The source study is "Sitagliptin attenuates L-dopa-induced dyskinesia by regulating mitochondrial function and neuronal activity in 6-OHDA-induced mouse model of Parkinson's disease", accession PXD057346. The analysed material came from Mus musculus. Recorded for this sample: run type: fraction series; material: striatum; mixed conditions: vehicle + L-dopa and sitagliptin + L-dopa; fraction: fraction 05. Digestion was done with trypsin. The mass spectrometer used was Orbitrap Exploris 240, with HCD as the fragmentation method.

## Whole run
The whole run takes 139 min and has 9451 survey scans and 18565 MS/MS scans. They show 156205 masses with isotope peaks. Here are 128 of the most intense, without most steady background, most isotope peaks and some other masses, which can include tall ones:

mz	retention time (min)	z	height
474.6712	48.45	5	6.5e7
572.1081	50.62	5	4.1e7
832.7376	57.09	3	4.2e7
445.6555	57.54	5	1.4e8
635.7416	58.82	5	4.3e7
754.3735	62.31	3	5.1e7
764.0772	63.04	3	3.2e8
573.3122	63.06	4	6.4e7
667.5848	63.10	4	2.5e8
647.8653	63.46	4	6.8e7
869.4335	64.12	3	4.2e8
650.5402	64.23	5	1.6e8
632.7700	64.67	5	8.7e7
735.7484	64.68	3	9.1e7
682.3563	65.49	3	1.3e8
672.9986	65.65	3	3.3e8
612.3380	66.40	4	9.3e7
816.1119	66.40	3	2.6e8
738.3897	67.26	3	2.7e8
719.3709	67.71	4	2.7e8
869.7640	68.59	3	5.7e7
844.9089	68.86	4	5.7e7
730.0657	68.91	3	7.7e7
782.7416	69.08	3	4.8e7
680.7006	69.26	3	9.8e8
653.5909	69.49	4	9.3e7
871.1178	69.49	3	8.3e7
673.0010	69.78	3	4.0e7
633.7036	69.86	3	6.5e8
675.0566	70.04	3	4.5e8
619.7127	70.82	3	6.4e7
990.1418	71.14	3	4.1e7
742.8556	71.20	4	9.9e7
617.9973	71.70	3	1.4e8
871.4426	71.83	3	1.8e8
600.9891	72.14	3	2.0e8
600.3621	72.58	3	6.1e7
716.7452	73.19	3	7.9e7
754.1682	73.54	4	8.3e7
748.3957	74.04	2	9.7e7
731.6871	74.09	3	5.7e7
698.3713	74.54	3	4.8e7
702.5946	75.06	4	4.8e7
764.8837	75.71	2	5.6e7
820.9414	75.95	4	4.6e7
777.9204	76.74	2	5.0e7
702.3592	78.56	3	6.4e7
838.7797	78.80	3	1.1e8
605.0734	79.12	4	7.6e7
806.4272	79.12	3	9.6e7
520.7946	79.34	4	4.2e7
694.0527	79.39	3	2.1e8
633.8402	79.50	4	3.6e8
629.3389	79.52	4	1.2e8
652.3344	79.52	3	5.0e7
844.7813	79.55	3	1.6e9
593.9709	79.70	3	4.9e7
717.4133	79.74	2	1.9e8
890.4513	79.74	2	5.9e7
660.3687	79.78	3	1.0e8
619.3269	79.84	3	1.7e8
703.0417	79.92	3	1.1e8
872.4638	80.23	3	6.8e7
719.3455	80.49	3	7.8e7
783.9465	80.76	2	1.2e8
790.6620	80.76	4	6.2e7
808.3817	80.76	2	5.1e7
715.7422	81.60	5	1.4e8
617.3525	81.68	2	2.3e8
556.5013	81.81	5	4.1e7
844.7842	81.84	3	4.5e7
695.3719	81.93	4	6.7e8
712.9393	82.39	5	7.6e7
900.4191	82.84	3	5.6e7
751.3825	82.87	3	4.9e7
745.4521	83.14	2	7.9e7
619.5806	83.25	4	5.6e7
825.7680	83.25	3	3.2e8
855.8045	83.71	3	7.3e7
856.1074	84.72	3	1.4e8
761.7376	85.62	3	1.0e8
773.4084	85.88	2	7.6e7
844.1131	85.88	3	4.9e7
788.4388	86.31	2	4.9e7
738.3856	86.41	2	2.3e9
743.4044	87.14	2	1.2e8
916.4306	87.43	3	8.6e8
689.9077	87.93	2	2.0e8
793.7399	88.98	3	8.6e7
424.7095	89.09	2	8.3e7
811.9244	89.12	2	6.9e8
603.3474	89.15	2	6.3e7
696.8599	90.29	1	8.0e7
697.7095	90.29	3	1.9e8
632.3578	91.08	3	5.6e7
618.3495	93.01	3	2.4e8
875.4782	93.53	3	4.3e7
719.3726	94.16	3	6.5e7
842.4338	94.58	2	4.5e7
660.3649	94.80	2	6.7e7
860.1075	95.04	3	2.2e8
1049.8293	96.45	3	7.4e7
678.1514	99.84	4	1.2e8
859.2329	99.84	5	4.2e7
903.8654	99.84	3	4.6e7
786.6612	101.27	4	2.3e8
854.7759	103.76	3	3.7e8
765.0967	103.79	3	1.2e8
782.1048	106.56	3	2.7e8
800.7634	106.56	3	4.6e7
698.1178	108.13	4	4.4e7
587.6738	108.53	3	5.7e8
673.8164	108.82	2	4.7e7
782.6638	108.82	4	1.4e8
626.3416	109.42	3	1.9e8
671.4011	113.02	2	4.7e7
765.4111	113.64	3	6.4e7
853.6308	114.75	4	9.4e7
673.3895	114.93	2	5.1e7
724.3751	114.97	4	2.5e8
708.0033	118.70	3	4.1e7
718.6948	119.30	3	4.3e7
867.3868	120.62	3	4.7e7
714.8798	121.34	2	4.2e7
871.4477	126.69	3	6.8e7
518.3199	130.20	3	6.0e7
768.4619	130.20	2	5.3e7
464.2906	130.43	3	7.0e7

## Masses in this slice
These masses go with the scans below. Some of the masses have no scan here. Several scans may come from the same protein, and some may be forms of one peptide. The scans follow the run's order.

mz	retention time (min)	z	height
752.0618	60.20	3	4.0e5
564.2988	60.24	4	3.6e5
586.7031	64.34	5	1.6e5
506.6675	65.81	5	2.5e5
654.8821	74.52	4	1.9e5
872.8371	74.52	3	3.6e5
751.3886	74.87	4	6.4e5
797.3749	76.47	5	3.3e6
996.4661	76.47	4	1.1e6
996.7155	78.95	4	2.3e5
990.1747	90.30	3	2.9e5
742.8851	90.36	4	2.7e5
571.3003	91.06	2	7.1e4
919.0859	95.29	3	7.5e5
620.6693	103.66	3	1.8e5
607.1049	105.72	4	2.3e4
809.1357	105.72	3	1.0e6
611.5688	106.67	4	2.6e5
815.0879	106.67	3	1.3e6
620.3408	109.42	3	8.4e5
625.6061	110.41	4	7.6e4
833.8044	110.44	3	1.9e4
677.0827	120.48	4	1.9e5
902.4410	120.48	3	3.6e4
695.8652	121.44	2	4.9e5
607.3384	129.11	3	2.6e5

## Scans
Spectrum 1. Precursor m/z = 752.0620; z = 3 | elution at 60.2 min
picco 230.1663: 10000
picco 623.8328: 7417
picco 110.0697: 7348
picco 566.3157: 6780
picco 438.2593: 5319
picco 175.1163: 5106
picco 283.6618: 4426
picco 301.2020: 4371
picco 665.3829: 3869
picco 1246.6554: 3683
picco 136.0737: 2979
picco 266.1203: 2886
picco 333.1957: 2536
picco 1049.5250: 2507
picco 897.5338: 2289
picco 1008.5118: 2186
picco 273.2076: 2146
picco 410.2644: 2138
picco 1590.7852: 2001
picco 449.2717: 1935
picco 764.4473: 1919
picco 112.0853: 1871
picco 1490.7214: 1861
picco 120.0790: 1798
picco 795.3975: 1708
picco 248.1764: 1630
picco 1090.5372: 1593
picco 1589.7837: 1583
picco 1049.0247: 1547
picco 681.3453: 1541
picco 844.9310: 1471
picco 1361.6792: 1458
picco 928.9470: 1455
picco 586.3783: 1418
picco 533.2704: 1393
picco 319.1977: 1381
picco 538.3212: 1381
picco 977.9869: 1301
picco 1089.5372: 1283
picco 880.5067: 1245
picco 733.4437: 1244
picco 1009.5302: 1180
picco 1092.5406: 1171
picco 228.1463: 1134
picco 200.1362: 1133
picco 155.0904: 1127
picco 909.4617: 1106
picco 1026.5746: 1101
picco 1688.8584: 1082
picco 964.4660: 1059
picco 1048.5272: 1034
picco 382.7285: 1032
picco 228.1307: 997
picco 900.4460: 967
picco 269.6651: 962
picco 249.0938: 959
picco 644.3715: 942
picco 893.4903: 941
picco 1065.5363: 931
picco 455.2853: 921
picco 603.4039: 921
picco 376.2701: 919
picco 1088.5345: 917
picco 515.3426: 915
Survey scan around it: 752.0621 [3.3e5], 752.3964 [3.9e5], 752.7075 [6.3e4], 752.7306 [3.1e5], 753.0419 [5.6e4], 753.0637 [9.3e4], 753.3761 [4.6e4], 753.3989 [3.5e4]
Labelled peaks: cleaved tag (230.1663), y8^2+ (623.8328), immonium H (110.0697), b3 (566.3157), b2 (438.2593), y1 (175.1163), b3^2+ (283.6618), b1 (301.2020), b4 (665.3829), y8 (1246.6554), immonium Y (136.0737), int HQ (266.1203), b4^2+ (333.1957), y5 (897.5338), b7 (1008.5118), a1 (273.2076), a2 (410.2644), y11 M+1 (1590.7852), y5^2+ (449.2717), b5 (764.4473), immonium R-NH3 (112.0853), y10 (1490.7214), immonium F (120.0790), y11^2+ (795.3975), y11 (1589.7837), y9^2+ (681.3453), y12^2+ (844.9310), y9 (1361.6792), y3-NH3 (586.3783), b8^2+ (533.2704), a3 (538.3212), y5-NH3 (880.5067), y4-NH3 (733.4437), int QV-CO (200.1362), y6 (1026.5746), y12 (1688.8584), b5^2+ (382.7285), int QV (228.1307), y13-NH3^2+ (900.4460), b6 (893.4903), b8 (1065.5363), y3 (603.4039), y2-NH3 (515.3426)
Candidates:
#1 [+229.1629]-AHQVVEDGYEFFAK[+229.1629]R, firm, 99%

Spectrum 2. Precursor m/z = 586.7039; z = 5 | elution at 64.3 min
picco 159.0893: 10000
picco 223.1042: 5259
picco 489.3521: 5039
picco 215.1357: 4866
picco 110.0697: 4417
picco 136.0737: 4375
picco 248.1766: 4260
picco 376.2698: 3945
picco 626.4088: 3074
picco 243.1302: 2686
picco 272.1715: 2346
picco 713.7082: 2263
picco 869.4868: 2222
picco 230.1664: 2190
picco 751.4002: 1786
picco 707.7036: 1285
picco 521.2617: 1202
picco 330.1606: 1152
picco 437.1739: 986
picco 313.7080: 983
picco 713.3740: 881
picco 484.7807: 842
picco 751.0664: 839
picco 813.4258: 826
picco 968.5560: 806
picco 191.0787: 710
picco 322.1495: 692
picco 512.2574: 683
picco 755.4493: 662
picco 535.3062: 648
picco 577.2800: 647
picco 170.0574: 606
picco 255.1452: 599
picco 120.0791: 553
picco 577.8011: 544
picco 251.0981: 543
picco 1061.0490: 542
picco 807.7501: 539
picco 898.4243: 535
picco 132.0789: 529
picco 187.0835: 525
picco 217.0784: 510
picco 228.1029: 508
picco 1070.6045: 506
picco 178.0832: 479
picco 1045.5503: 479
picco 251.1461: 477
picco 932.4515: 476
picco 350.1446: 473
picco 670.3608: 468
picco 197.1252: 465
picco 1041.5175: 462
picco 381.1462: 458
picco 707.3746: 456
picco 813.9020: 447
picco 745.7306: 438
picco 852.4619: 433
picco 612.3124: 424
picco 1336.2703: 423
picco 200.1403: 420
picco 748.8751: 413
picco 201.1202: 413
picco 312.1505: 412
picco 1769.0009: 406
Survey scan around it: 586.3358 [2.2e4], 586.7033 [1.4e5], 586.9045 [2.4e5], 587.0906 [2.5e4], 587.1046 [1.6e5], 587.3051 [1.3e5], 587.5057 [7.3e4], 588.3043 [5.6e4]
Labelled peaks: immonium W (159.0893), y2 (489.3521), immonium H (110.0697), immonium Y (136.0737), y1 (376.2698), y3 (626.4088), y5 (869.4868), cleaved tag (230.1664), int SYW (437.1739), y3^2+ (313.7080), y6^2+ (484.7807), y6 (968.5560), y4 (755.4493), y7^2+ (535.3062), int NEH (381.1462), y5-NH3 (852.4619)
Candidates:
#1 [+229.1629]-LESYWIEAQTLC[+57.0215]HTVNEHLK[+229.1629], good, 90%

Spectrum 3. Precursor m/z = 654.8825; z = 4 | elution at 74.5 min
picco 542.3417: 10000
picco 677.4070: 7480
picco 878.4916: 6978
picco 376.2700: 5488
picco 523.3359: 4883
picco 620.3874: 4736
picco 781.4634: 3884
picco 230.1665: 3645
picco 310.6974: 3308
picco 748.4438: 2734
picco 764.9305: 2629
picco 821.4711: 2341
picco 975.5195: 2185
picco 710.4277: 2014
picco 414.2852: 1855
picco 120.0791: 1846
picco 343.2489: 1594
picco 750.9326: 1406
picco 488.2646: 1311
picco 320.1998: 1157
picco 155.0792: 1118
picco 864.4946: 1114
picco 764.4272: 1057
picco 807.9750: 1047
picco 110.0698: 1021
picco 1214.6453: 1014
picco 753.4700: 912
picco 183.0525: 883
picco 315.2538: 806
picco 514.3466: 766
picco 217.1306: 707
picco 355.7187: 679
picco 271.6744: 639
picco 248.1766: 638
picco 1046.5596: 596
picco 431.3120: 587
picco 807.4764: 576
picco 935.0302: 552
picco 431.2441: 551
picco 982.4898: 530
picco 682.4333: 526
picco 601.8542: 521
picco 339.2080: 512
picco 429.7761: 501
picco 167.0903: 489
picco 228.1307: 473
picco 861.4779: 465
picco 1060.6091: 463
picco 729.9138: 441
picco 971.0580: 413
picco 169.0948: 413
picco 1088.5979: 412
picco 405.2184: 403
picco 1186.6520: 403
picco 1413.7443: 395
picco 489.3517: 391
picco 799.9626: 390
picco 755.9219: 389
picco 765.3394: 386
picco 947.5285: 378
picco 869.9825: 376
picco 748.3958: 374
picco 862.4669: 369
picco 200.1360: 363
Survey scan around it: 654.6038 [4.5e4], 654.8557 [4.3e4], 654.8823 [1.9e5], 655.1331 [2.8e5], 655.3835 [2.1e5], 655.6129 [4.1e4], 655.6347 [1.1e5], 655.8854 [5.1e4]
Labelled peaks: b3 (542.3417), y4 (677.4070), b16^2+ (878.4916), y1 (376.2700), y2 (523.3359), y3 (620.3874), b6 (781.4634), cleaved tag (230.1665), y3^2+ (310.6974), y5 (748.4438), b14^2+ (764.9305), b15^2+ (821.4711), b5 (710.4277), b2 (414.2852), immonium F (120.0791), b1 (343.2489), int GP (155.0792), a6 (753.4700), a1 (315.2538), a3 (514.3466), b17^2+ (935.0302), a5 (682.4333), b10^2+ (601.8542), y4^2+ (339.2080), int LN (228.1307), int PA (169.0948), b14-H2O^2+ (755.9219), b16-NH3^2+ (869.9825), int LN-CO (200.1360)
Candidates:
#1 [+229.1629]-IAQPAAPPARPASALNLAGPFK[+229.1629], firm, 99%

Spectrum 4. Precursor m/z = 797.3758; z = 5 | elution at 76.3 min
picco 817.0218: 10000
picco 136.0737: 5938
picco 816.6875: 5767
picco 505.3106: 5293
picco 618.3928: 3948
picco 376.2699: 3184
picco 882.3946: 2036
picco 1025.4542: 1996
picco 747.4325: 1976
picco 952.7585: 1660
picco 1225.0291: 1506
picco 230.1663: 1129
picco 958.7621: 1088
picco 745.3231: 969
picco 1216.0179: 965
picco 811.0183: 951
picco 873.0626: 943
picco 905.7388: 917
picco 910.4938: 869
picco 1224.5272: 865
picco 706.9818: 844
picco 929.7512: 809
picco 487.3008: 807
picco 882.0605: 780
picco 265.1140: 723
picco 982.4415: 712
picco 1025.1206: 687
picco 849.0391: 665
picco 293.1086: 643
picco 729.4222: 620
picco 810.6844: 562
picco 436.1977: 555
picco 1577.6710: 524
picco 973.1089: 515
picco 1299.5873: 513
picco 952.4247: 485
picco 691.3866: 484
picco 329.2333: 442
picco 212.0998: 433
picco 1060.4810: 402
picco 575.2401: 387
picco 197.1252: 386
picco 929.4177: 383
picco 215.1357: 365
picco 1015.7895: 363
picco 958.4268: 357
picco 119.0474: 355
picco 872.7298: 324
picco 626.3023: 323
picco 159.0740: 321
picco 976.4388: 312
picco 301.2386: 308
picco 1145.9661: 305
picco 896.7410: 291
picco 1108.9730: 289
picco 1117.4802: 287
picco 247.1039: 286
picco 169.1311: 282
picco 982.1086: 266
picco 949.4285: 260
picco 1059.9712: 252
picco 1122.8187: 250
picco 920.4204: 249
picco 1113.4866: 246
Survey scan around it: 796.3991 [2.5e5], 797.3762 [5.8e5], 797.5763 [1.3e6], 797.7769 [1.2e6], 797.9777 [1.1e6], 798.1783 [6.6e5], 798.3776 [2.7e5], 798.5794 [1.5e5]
Labelled peaks: b18^3+ M+1 (817.0218), immonium Y (136.0737), b18^3+ (816.6875), y2 (505.3106), y3 (618.3928), y1 (376.2699), b20^3+ M+1 (882.3946), b25^3+ M+1 (1025.4542), y4 (747.4325), b18^2+ M+1 (1225.0291), cleaved tag (230.1663), b23^3+ M+1 (958.7621), b16^3+ (745.3231), b18-NH3^2+ (1216.0179), b21^3+ (905.7388), y5 (910.4938), b18^2+ (1224.5272), b15^3+ (706.9818), b22^3+ M+1 (929.7512), y2-H2O (487.3008), b20^3+ (882.0605), int TY (265.1140), b24^3+ M+1 (982.4415), b25^3+ (1025.1206), b19^3+ (849.0391), int EY (293.1086), y4-H2O (729.4222), b11 (1577.6710), b9 (1299.5873), b4 (691.3866), b1 (329.2333), b15^2+ M+1 (1060.4810), int PV (197.1252), b22^3+ (929.4177), b23^3+ (958.4268), int AS (159.0740), a1 (301.2386), b16-NH3^2+ (1108.9730), b16^2+ (1117.4802), int TY-H2O (247.1039), int PV-CO (169.1311), b24^3+ (982.1086), b15^2+ (1059.9712)
Candidates:
#1 [+229.1629]-VFNTYSNEDYDRRNDDVDPVAASAEYELEK[+229.1629], firm, 99%

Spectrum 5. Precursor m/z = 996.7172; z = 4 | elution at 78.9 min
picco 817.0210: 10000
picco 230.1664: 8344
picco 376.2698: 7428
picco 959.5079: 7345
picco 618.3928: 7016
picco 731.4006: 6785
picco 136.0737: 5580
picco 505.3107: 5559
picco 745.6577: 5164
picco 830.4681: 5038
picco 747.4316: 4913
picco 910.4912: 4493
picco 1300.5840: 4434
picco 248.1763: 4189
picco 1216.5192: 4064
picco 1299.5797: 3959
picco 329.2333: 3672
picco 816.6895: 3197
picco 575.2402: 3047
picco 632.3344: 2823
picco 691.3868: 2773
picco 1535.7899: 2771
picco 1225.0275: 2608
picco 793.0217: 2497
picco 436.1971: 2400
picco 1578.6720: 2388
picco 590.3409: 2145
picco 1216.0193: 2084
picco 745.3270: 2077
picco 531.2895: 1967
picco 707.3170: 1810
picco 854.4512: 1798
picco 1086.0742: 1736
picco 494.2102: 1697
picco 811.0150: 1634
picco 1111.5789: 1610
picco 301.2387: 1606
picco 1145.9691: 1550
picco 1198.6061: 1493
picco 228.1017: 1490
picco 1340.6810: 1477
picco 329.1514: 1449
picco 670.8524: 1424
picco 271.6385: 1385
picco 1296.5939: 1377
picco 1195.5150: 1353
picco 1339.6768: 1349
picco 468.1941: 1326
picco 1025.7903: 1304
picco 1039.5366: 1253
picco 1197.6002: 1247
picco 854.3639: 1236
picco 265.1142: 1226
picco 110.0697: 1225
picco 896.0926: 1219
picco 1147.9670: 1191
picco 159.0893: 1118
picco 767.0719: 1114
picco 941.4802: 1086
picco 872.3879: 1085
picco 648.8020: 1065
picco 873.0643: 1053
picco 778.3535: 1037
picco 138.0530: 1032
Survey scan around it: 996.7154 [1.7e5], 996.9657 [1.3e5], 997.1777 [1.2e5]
Labelled peaks: b18^3+ M+1 (817.0210), cleaved tag (230.1664), y1 (376.2698), y3 (618.3928), immonium Y (136.0737), y2 (505.3107), b16^3+ M+1 (745.6577), y4 (747.4316), y5 (910.4912), b9 M+1 (1300.5840), b18-NH3^2+ M+1 (1216.5192), b9 (1299.5797), b1 (329.2333), b18^3+ (816.6895), b4 (691.3868), y12 (1535.7899), b3 (590.3409), b18-NH3^2+ (1216.0193), b16^3+ (745.3270), b5 (854.4512), a1 (301.2387), y8 M+1 (1198.6061), y10 M+1 (1340.6810), y10 (1339.6768), y6 (1039.5366), y8 (1197.6002), b6 (941.4802), b17^3+ (778.3535)
Candidates:
#1 [+229.1629]-VFNTYSNEDYDRRNDDVDPVAASAEYELEK[+229.1629] isolated at M+1, fair, 65%
#2 [+229.1629]-VFNTYSNEDYDRRN[+0.9840]DDVDPVAASAEYELEK[+229.1629], speculative, 20%
#3 [+229.1629]-VFNTYSN[+0.9840]EDYDRRNDDVDPVAASAEYELEK[+229.1629], speculative, 10%

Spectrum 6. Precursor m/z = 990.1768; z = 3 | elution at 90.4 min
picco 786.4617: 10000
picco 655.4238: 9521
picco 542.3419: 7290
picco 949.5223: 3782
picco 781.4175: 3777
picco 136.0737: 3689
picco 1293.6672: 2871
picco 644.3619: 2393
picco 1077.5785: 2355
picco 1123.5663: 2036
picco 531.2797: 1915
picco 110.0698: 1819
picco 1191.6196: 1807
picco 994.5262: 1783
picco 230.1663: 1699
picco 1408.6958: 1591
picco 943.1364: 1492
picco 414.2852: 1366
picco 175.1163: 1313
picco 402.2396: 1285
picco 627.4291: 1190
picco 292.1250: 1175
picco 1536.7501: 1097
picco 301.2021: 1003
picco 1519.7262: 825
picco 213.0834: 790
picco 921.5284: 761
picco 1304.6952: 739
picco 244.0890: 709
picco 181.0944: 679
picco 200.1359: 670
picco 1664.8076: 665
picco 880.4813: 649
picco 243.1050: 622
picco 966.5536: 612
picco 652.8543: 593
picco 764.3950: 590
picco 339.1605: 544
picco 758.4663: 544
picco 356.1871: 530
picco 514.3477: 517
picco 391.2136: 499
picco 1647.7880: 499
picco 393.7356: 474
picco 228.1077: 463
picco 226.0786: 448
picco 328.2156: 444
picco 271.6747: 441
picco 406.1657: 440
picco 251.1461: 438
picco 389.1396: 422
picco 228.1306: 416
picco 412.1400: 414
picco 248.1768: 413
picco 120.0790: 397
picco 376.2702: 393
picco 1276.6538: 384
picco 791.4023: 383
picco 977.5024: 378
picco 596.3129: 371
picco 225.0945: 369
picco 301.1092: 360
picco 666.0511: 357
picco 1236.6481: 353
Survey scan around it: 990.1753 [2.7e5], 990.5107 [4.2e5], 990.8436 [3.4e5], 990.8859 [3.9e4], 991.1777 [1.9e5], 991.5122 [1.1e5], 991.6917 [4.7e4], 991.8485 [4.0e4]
Labelled peaks: b5 (786.4617), b4 (655.4238), b3 (542.3419), b6 (949.5223), y6 (781.4175), immonium Y (136.0737), y11 (1293.6672), y5 (644.3619), b7 (1077.5785), y9 (1123.5663), y4 (531.2797), immonium H (110.0698), b8 (1191.6196), y8 (994.5262), cleaved tag (230.1663), y12 (1408.6958), b2 (414.2852), y1 (175.1163), y3 (402.2396), a4 (627.4291), int YQ (292.1250), y13 (1536.7501), b1 (301.2021), y13-NH3 (1519.7262), a6 (921.5284), b9 (1304.6952), int QD (244.0890), int NL-CO (200.1359), y14 (1664.8076), y7 (880.4813), int QN (243.1050), y6-NH3 (764.3950), a5 (758.4663), int QNL (356.1871), a3 (514.3477), y6^2+ (391.2136), y14-NH3 (1647.7880), int YQN (406.1657), int HL (251.1461), int NL (228.1306), y11-NH3 (1276.6538), y8-NH3 (977.5024), int QDG (301.1092), y10 (1236.6481)
Candidates:
#1 [+229.1629]-AIQIMYQNLQQDGLENVHLEQVR, firm, 99%

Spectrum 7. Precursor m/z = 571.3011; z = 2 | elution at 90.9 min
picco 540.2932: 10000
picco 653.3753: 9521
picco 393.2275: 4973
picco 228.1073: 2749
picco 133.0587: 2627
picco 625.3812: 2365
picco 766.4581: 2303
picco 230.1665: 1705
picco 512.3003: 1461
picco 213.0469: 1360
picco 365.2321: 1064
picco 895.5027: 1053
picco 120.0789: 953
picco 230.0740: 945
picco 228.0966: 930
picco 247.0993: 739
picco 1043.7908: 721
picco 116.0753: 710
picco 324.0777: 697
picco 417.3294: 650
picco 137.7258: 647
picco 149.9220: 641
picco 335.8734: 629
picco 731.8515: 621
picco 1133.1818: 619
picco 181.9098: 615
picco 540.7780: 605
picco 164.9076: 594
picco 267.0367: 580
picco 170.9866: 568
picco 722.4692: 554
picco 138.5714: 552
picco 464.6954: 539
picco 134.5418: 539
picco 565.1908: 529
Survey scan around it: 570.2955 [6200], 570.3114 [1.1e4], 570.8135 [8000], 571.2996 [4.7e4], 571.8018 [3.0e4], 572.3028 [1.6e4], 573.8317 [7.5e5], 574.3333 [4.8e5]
Labelled peaks: b2 (540.2932), b3 (653.3753), b1 (393.2275), y1 (133.0587), a3 (625.3812), b4 (766.4581), cleaved tag (230.1665), a2 (512.3003), a1 (365.2321), b5 (895.5027), immonium F (120.0789), y2-NH3 (230.0740), y2 (247.0993)
Candidates:
#1 [+229.1629]-YFLLENN, firm, 99%

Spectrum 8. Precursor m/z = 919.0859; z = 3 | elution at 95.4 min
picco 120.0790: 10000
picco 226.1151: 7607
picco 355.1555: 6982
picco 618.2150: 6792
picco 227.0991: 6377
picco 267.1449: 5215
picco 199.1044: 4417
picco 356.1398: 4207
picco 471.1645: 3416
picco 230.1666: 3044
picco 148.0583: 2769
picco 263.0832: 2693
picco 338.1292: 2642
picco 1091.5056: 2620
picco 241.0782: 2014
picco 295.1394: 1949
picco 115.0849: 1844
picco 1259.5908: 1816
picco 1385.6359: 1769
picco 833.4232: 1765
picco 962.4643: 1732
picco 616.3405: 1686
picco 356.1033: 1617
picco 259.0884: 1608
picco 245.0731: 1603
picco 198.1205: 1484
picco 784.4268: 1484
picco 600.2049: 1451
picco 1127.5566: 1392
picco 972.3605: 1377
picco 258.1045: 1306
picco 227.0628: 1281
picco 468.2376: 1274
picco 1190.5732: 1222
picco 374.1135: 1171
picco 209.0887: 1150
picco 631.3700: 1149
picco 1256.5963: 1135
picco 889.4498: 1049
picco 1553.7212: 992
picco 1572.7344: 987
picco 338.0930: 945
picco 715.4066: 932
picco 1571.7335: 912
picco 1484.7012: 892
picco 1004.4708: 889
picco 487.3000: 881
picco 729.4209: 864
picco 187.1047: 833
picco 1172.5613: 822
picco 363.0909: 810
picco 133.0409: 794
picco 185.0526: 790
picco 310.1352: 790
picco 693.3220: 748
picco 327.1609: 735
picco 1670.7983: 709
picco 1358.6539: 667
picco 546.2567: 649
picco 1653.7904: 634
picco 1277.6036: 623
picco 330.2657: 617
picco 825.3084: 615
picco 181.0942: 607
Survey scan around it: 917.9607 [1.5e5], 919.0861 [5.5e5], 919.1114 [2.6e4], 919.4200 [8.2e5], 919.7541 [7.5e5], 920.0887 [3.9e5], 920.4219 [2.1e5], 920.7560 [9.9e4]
Labelled peaks: immonium F (120.0790), int PQE (355.1555), y5 (618.2150), a2 (267.1449), int EPE (356.1398), int PEED (471.1645), cleaved tag (230.1666), y1 (148.0583), y2 (263.0832), int EPE-H2O (338.1292), b2 (295.1394), b9 (1385.6359), int K[+229.1629]EE (616.3405), y2-H2O (245.0731), y5-H2O (600.2049), b7 (1127.5566), y8 (972.3605), int LPQE (468.2376), y3-H2O (374.1135), int C[+57.0215]LK[+229.1629] (631.3700), b8 (1256.5963), b11-H2O (1553.7212), b11 M+1 (1572.7344), int K[+229.1629]EEV (715.4066), b11 (1571.7335), b10 (1484.7012), int LK[+229.1629]EE (729.4209), int SDC[+57.0215] (363.0909), immonium C(cam) (133.0409), b9^2+ (693.3220), b12 (1670.7983)
Candidates:
#1 FFSDC[+57.0215]LK[+229.1629]EEVSVLPQEPEEDE, firm, 99%

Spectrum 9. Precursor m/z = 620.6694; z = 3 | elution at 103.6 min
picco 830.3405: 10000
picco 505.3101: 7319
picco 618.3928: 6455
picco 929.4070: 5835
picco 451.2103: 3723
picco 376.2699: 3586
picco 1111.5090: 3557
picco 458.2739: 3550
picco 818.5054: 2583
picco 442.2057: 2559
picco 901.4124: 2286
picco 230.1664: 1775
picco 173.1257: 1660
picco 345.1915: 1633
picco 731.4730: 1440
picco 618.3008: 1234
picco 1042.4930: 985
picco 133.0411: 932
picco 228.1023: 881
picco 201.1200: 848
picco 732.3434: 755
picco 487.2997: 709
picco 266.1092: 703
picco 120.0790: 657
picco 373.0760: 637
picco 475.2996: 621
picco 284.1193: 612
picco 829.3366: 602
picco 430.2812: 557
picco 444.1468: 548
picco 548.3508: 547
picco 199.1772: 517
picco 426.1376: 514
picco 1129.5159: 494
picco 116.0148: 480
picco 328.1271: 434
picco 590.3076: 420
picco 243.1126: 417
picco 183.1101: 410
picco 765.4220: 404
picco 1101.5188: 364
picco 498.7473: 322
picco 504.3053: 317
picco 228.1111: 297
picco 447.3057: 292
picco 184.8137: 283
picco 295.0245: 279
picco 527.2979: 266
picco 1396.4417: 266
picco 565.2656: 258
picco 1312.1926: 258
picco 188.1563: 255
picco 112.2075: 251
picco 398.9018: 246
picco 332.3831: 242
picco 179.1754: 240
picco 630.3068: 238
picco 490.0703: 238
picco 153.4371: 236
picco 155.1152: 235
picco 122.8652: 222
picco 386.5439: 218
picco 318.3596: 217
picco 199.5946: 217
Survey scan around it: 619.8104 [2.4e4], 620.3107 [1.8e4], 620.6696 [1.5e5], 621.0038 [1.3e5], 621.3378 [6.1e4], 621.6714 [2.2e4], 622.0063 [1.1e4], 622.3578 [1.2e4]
Labelled peaks: b5 (830.3405), y2 (505.3101), y3 (618.3928), b6 (929.4070), y1 (376.2699), b8-H2O (1111.5090), b2 (458.2739), y5 (818.5054), a6 (901.4124), cleaved tag (230.1664), int LS-CO (173.1257), b1 (345.1915), y4 (731.4730), b3 (618.3008), b7 (1042.4930), immonium C(cam) (133.0411), int LS (201.1200), y2-H2O (487.2997), int C[+57.0215]N[-17.0265]D (373.0760), a2 (430.2812), b8 (1129.5159), a3 (590.3076), int LS-H2O (183.1101)
Candidates:
#1 [+229.1629]-DIC[+57.0215]N[-17.0265]DVLSLLEK[+229.1629], speculative, 35%

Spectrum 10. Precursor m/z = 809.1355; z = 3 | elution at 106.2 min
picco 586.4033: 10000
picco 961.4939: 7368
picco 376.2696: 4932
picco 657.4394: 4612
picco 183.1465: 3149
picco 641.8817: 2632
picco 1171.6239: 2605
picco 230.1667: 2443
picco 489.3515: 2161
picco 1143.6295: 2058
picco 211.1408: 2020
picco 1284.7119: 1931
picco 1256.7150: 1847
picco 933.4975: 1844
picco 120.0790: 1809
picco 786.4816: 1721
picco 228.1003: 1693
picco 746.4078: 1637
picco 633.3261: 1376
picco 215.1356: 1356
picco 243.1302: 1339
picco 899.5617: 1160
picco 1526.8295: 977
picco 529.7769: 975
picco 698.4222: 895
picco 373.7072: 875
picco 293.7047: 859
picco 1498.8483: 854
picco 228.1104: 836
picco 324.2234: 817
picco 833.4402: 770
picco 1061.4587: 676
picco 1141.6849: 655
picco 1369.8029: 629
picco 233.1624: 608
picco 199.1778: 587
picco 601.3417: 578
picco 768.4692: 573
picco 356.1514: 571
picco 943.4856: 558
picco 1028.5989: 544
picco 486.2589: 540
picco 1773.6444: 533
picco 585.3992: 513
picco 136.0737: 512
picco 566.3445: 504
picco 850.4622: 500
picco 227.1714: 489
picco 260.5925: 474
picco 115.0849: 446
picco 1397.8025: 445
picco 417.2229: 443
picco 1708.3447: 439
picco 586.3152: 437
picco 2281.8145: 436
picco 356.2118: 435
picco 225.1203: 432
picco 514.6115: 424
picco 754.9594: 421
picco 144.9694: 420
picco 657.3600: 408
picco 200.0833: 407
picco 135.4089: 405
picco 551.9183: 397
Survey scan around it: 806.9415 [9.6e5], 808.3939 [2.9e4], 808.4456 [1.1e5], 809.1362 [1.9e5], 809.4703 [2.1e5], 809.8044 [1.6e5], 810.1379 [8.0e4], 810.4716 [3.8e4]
Labelled peaks: y3 (586.4033), b8 (961.4939), y1 (376.2696), y4 (657.4394), int PI-CO (183.1465), b10 (1171.6239), cleaved tag (230.1667), y2 (489.3515), a10 (1143.6295), int PI (211.1408), b11 (1284.7119), a11 (1256.7150), a8 (933.4975), immonium F (120.0790), y5 (786.4816), b6 (746.4078), b5 (633.3261), int EI-CO (215.1356), int EI (243.1302), y6 (899.5617), b13 (1526.8295), b9^2+ (529.7769), b6^2+ (373.7072), y3^2+ (293.7047), a13 (1498.8483), int PIL (324.2234), b7 (833.4402), y8 (1141.6849), a12 (1369.8029), int IL-CO (199.1778), y5-H2O (768.4692), b3-NH3 (356.1514), b8-H2O (943.4856), y7 (1028.5989), b4 (486.2589), int PILLE (566.3445), int IL (227.1714), b12 (1397.8025), b7^2+ (417.2229), b10^2+ (586.3152), int LLE (356.2118), int EI-H2O (225.1203)
Candidates:
#1 SREIFLSQPILLELEAPLK[+229.1629], firm, 99%

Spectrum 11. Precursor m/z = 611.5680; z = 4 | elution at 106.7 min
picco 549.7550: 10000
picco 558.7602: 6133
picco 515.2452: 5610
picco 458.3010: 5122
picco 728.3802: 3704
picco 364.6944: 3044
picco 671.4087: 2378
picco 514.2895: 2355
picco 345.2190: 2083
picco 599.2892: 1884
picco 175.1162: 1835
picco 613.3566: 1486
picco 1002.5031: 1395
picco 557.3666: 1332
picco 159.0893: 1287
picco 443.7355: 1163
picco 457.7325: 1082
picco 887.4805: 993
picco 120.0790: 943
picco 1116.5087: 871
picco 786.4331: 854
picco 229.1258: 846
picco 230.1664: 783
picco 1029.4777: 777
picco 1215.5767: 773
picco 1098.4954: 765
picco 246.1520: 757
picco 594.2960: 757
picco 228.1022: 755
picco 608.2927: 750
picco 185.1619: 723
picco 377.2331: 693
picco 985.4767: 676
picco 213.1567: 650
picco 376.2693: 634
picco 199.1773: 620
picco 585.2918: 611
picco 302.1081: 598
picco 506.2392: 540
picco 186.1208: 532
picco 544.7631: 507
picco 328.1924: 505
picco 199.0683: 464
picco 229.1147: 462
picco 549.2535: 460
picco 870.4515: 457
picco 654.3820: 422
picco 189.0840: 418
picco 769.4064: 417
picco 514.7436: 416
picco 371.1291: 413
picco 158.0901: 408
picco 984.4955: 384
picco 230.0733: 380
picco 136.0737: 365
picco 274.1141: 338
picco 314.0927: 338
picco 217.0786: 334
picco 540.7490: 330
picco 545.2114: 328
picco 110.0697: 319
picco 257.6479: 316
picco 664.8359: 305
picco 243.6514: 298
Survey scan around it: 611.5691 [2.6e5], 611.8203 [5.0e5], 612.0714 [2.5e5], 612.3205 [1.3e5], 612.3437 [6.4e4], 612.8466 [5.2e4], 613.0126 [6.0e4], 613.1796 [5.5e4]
Labelled peaks: b7-H2O^2+ (549.7550), b7^2+ (558.7602), b6^2+ (515.2452), y4 (458.3010), b4 (728.3802), b4^2+ (364.6944), y6 (671.4087), b2 (514.2895), y3 (345.2190), b8-H2O^2+ (599.2892), y1 (175.1162), b3 (613.3566), y9 (1002.5031), y5 (557.3666), immonium W (159.0893), b5^2+ (457.7325), y8 (887.4805), immonium F (120.0790), b7 (1116.5087), y7 (786.4331), y2-NH3 (229.1258), cleaved tag (230.1664), b6 (1029.4777), b8 (1215.5767), b7-H2O (1098.4954), y2 (246.1520), b8^2+ (608.2927), int VL-CO (185.1619), b1 (377.2331), y9-NH3 (985.4767), int VL (213.1567), int DW (302.1081), b6-H2O^2+ (506.2392), y3-NH3 (328.1924), int DT-H2O (199.0683), int ID (229.1147), y8-NH3 (870.4515), y6-NH3 (654.3820), int DT-CO (189.0840), y7-NH3 (769.4064), y1-NH3 (158.0901), y9-H2O (984.4955), int DN (230.0733), int DW-CO (274.1141), int DT (217.0786), immonium H (110.0697), b2^2+ (257.6479), b9^2+ (664.8359)
Candidates:
#1 [+229.1629]-FHVDWDSVLIDTDNVIVAR, firm, 99%

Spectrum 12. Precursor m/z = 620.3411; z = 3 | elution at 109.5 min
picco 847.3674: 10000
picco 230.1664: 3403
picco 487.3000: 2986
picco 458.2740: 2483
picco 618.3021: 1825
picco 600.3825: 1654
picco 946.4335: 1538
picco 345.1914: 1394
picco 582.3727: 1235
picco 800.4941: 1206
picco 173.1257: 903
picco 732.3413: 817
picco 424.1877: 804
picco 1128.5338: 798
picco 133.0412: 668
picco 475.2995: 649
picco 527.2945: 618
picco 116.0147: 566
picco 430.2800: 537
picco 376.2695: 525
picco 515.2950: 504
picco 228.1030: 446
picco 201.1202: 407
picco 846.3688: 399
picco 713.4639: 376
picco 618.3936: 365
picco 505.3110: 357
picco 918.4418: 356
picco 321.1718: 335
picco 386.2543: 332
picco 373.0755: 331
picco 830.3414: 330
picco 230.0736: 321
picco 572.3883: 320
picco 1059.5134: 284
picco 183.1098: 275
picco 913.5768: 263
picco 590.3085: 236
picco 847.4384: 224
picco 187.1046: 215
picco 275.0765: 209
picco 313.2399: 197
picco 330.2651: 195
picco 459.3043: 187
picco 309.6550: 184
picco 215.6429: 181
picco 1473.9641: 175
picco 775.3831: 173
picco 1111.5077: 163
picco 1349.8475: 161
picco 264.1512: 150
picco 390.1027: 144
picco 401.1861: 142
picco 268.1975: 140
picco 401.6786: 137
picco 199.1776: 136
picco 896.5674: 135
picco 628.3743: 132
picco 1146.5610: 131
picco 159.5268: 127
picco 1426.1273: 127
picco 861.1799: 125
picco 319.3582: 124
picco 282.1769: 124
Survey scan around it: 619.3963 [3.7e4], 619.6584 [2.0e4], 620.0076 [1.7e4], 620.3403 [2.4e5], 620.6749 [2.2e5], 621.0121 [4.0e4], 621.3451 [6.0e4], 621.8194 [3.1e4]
Labelled peaks: no ion series assigned
Candidates: unidentified

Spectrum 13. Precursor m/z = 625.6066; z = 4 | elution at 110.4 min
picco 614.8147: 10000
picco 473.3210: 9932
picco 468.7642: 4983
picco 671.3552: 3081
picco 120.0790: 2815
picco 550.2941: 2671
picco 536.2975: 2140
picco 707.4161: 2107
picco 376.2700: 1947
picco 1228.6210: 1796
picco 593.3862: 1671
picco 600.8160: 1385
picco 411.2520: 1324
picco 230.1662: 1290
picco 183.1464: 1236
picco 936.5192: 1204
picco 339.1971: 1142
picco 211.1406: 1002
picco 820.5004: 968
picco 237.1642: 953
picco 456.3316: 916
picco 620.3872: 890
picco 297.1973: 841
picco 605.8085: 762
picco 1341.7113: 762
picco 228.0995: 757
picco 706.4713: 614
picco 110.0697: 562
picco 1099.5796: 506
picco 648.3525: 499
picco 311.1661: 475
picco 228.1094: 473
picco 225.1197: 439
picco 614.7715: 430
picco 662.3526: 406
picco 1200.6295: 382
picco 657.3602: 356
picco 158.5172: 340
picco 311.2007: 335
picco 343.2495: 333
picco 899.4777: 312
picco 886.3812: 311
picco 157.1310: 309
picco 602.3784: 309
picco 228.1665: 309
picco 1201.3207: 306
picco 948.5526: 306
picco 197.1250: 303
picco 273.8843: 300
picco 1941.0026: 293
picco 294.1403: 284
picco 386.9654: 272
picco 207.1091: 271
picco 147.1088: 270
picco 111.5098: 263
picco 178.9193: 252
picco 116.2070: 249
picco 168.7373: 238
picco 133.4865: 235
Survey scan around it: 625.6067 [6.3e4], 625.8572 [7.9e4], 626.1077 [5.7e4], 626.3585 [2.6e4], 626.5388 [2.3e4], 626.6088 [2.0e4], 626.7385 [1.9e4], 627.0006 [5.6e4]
Labelled peaks: b8^2+ (614.8147), y2 (473.3210), b6^2+ (468.7642), b9^2+ (671.3552), immonium F (120.0790), b7^2+ (550.2941), y4 (707.4161), y1 (376.2700), b8 (1228.6210), b3 (593.3862), b5^2+ (411.2520), cleaved tag (230.1662), int LP-CO (183.1464), b6 (936.5192), int PLQ (339.1971), int LP (211.1406), y5 (820.5004), y2^2+ (237.1642), b2 (456.3316), y3 (620.3872), b3^2+ (297.1973), b8-H2O^2+ (605.8085), b9 (1341.7113), b4 (706.4713), immonium H (110.0697), b7 (1099.5796), b9-H2O^2+ (662.3526), a8 (1200.6295), b1 (343.2495), y3-H2O (602.3784), y6 (948.5526)
Candidates:
#1 [+229.1629]-ILHIDDYELPLQLSFPK[+229.1629], firm, 99%

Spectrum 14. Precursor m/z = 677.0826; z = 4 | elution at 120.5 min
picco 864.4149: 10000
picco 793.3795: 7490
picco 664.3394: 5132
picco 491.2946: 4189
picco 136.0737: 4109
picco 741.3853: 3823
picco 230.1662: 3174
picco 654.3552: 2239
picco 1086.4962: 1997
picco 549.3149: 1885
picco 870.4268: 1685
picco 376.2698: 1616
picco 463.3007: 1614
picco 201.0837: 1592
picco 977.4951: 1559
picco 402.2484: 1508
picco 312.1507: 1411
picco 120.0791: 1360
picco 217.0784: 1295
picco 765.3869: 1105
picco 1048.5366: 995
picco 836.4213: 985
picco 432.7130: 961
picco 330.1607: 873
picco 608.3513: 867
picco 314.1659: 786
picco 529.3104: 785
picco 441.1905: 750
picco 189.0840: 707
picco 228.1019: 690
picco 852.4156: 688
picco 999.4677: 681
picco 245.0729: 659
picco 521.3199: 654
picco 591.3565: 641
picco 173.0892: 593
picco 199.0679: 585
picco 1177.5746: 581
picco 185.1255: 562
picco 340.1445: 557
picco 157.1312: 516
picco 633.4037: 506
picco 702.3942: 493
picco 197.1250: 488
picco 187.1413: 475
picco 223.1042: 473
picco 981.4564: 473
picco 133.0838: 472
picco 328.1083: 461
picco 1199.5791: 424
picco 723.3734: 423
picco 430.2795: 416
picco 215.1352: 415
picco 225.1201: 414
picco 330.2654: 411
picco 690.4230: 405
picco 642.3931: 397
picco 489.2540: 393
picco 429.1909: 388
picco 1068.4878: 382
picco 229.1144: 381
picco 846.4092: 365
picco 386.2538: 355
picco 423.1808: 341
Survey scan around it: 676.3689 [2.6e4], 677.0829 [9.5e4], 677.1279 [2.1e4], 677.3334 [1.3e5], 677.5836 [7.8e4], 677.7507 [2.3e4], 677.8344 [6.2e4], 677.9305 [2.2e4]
Labelled peaks: b6 (864.4149), b5 (793.3795), b4 (664.3394), y2 (491.2946), immonium Y (136.0737), y4 (741.3853), cleaved tag (230.1662), y3 (654.3552), y7 (1086.4962), b3 (549.3149), y5 (870.4268), int EA (201.0837), b7 (977.4951), b2 (402.2484), int LDT-H2O (312.1507), immonium F (120.0791), int DT (217.0784), a5 (765.3869), b8 (1048.5366), a6 (836.4213), int LDT (330.1607), int SYK[+229.1629] (608.3513), int EAI (314.1659), int DT-CO (189.0840), y5-H2O (852.4156), y6 (999.4677), int DE (245.0729), a3 (521.3199), int EA-CO (173.0892), int DT-H2O (199.0679), b9 (1177.5746), int AI (185.1255), int AI-CO (157.1312), int TL-H2O (197.1250), int TL-CO (187.1413), y6-H2O (981.4564), y8 (1199.5791), y4-H2O (723.3734), int TL (215.1352), int DEAI (429.1909), y7-H2O (1068.4878), int LD (229.1144), b6-H2O (846.4092)
Candidates:
#1 [+229.1629]-TAFDEAIAELDTLSEESYK[+229.1629]D, firm, 99%

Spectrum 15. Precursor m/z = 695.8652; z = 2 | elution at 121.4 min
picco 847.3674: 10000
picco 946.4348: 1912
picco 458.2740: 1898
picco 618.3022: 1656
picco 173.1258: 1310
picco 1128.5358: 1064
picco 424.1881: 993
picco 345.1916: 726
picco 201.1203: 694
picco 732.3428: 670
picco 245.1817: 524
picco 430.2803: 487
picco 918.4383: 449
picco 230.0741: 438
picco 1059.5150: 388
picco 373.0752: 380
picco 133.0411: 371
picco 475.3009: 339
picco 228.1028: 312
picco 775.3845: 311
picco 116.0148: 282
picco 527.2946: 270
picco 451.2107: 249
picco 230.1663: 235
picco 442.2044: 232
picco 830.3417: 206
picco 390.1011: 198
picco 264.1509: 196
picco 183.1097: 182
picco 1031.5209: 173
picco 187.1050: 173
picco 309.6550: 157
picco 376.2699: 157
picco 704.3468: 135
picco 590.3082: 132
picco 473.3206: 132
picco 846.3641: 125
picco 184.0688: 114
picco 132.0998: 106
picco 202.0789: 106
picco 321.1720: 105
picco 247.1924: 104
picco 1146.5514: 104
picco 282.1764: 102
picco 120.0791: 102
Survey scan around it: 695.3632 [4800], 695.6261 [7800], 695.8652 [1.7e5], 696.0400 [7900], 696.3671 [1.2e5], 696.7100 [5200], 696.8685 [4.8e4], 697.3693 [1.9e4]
Labelled peaks: b5 (847.3674), b6 (946.4348), b2 (458.2740), b3 (618.3022), int LS-CO (173.1258), b8-H2O (1128.5358), b1 (345.1916), int LS (201.1203), b4 (732.3428), y2 (245.1817), a2 (430.2803), a6 (918.4383), int ND (230.0741), b7 (1059.5150), immonium C(cam) (133.0411), cleaved tag (230.1663), b5-NH3 (830.3417), int C[+57.0215]ND (390.1011), int LS-H2O (183.1097), a7 (1031.5209), a4 (704.3468), a3 (590.3082), y1 (132.0998), int ND-CO (202.0789), b8 (1146.5514)
Candidates:
#1 [+229.1629]-DIC[+57.0215]NDVLSLL, firm, 99%

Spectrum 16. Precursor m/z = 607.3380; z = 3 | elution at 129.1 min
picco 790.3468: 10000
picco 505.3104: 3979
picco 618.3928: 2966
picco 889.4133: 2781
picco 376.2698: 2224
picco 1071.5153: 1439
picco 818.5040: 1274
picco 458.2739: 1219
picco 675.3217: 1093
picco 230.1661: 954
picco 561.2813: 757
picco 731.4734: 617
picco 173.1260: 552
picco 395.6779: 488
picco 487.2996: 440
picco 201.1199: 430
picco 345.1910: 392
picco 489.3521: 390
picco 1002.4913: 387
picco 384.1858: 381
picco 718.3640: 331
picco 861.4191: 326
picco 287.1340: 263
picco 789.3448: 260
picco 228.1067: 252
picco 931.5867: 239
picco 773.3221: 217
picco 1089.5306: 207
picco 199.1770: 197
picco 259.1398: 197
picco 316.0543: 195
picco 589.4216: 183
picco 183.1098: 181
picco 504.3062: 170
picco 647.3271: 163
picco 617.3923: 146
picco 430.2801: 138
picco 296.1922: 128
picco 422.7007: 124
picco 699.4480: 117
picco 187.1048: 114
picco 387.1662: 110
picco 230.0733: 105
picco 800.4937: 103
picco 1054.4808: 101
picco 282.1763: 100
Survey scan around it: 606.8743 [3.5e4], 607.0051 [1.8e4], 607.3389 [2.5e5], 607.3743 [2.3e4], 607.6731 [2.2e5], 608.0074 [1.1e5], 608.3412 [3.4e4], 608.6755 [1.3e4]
Labelled peaks: b5 (790.3468), y2 (505.3104), y3 (618.3928), b6 (889.4133), y1 (376.2698), b8-H2O (1071.5153), y5 (818.5040), b2 (458.2739), b4 (675.3217), cleaved tag (230.1661), b3 (561.2813), y4 (731.4734), int LS-CO (173.1260), y2-H2O (487.2996), int LS (201.1199), b1 (345.1910), b7 (1002.4913), a6 (861.4191), y6 (931.5867), b5-NH3 (773.3221), b8 (1089.5306), int LS-H2O (183.1098), a4 (647.3271), a2 (430.2801), int ND (230.0733), y5-H2O (800.4937)
Candidates:
#1 [+229.1629]-DICNDVLSLLEK[+229.1629], firm, 99%

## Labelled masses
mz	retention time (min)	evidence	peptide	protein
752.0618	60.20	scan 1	[+229.1629]-AHQVVEDGYEFFAK[+229.1629]R	Ppp1ca (or a close relative)
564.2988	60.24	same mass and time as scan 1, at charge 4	[+229.1629]-AHQVVEDGYEFFAK[+229.1629]R	Ppp1ca (or a close relative)
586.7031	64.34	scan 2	[+229.1629]-LESYWIEAQTLC[+57.0215]HTVNEHLK[+229.1629]	Ppp1r9a
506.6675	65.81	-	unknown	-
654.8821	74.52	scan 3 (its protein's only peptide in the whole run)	[+229.1629]-IAQPAAPPARPASALNLAGPFK[+229.1629]	Synpo2 (rests on one peptide)
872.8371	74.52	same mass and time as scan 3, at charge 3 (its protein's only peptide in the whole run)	[+229.1629]-IAQPAAPPARPASALNLAGPFK[+229.1629]	Synpo2 (rests on one peptide)
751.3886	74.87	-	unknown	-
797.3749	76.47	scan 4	[+229.1629]-VFNTYSNEDYDRRNDDVDPVAASAEYELEK[+229.1629]	Ppp1r9a
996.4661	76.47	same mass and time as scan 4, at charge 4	[+229.1629]-VFNTYSNEDYDRRNDDVDPVAASAEYELEK[+229.1629]	Ppp1r9a
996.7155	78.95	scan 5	[+229.1629]-VFNTYSNEDYDRRNDDVDPVAASAEYELEK[+229.1629] isolated at M+1 (uncertain)	Ppp1r9a
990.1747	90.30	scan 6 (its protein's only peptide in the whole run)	[+229.1629]-AIQIMYQNLQQDGLENVHLEQVR	Cpq (rests on one peptide)
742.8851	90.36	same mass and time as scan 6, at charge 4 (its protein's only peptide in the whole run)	[+229.1629]-AIQIMYQNLQQDGLENVHLEQVR	Cpq (rests on one peptide)
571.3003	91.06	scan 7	[+229.1629]-YFLLENN	Dpp10
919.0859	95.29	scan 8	FFSDC[+57.0215]LK[+229.1629]EEVSVLPQEPEEDE	Dpp10
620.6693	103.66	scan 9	[+229.1629]-DIC[+57.0215]N[-17.0265]DVLSLLEK[+229.1629] (only a guess)	Ywhaz, if the peptide is right
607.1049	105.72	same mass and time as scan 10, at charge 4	SREIFLSQPILLELEAPLK[+229.1629]	Ppp1ca (or a close relative)
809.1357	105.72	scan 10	SREIFLSQPILLELEAPLK[+229.1629]	Ppp1ca (or a close relative)
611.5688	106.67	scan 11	[+229.1629]-FHVDWDSVLIDTDNVIVAR	Dpp10
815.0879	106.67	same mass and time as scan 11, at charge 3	[+229.1629]-FHVDWDSVLIDTDNVIVAR	Dpp10
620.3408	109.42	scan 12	unknown	-
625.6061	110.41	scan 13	[+229.1629]-ILHIDDYELPLQLSFPK[+229.1629]	Dpp10
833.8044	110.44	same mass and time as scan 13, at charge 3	[+229.1629]-ILHIDDYELPLQLSFPK[+229.1629]	Dpp10
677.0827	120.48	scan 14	[+229.1629]-TAFDEAIAELDTLSEESYK[+229.1629]D	Ywhaz
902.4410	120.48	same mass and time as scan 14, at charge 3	[+229.1629]-TAFDEAIAELDTLSEESYK[+229.1629]D	Ywhaz
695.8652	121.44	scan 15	[+229.1629]-DIC[+57.0215]NDVLSLL	Ywhaz
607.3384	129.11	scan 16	[+229.1629]-DICNDVLSLLEK[+229.1629]	Ywhaz

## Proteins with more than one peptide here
- Scans 1 and 10: 2 peptides of Serine/threonine-protein phosphatase PP1-alpha catalytic subunit (Ppp1ca, P62137). These scans cover residues 42-60 and 247-261 of its 330 residues. Each could also come from a close relative.
- Scans 2, 4 and 5: 2 peptides of Neurabin-1 (Ppp1r9a, H3BJD6). These scans cover residues 467-496 and 733-752 of its 1292 residues.
- Scans 7, 8, 11 and 13: 4 peptides of Inactive dipeptidyl peptidase 10 (Dpp10, Q6NXK7). These scans cover residues 513-519, 538-554, 581-599 and 777-797 of its 797 residues.
- Scans 14, 15 and 16: 3 peptides of 14-3-3 protein zeta/delta (Ywhaz, P63101). These scans cover residues 92-103 and 194-213 of its 245 residues. Scan 9 may belong here too.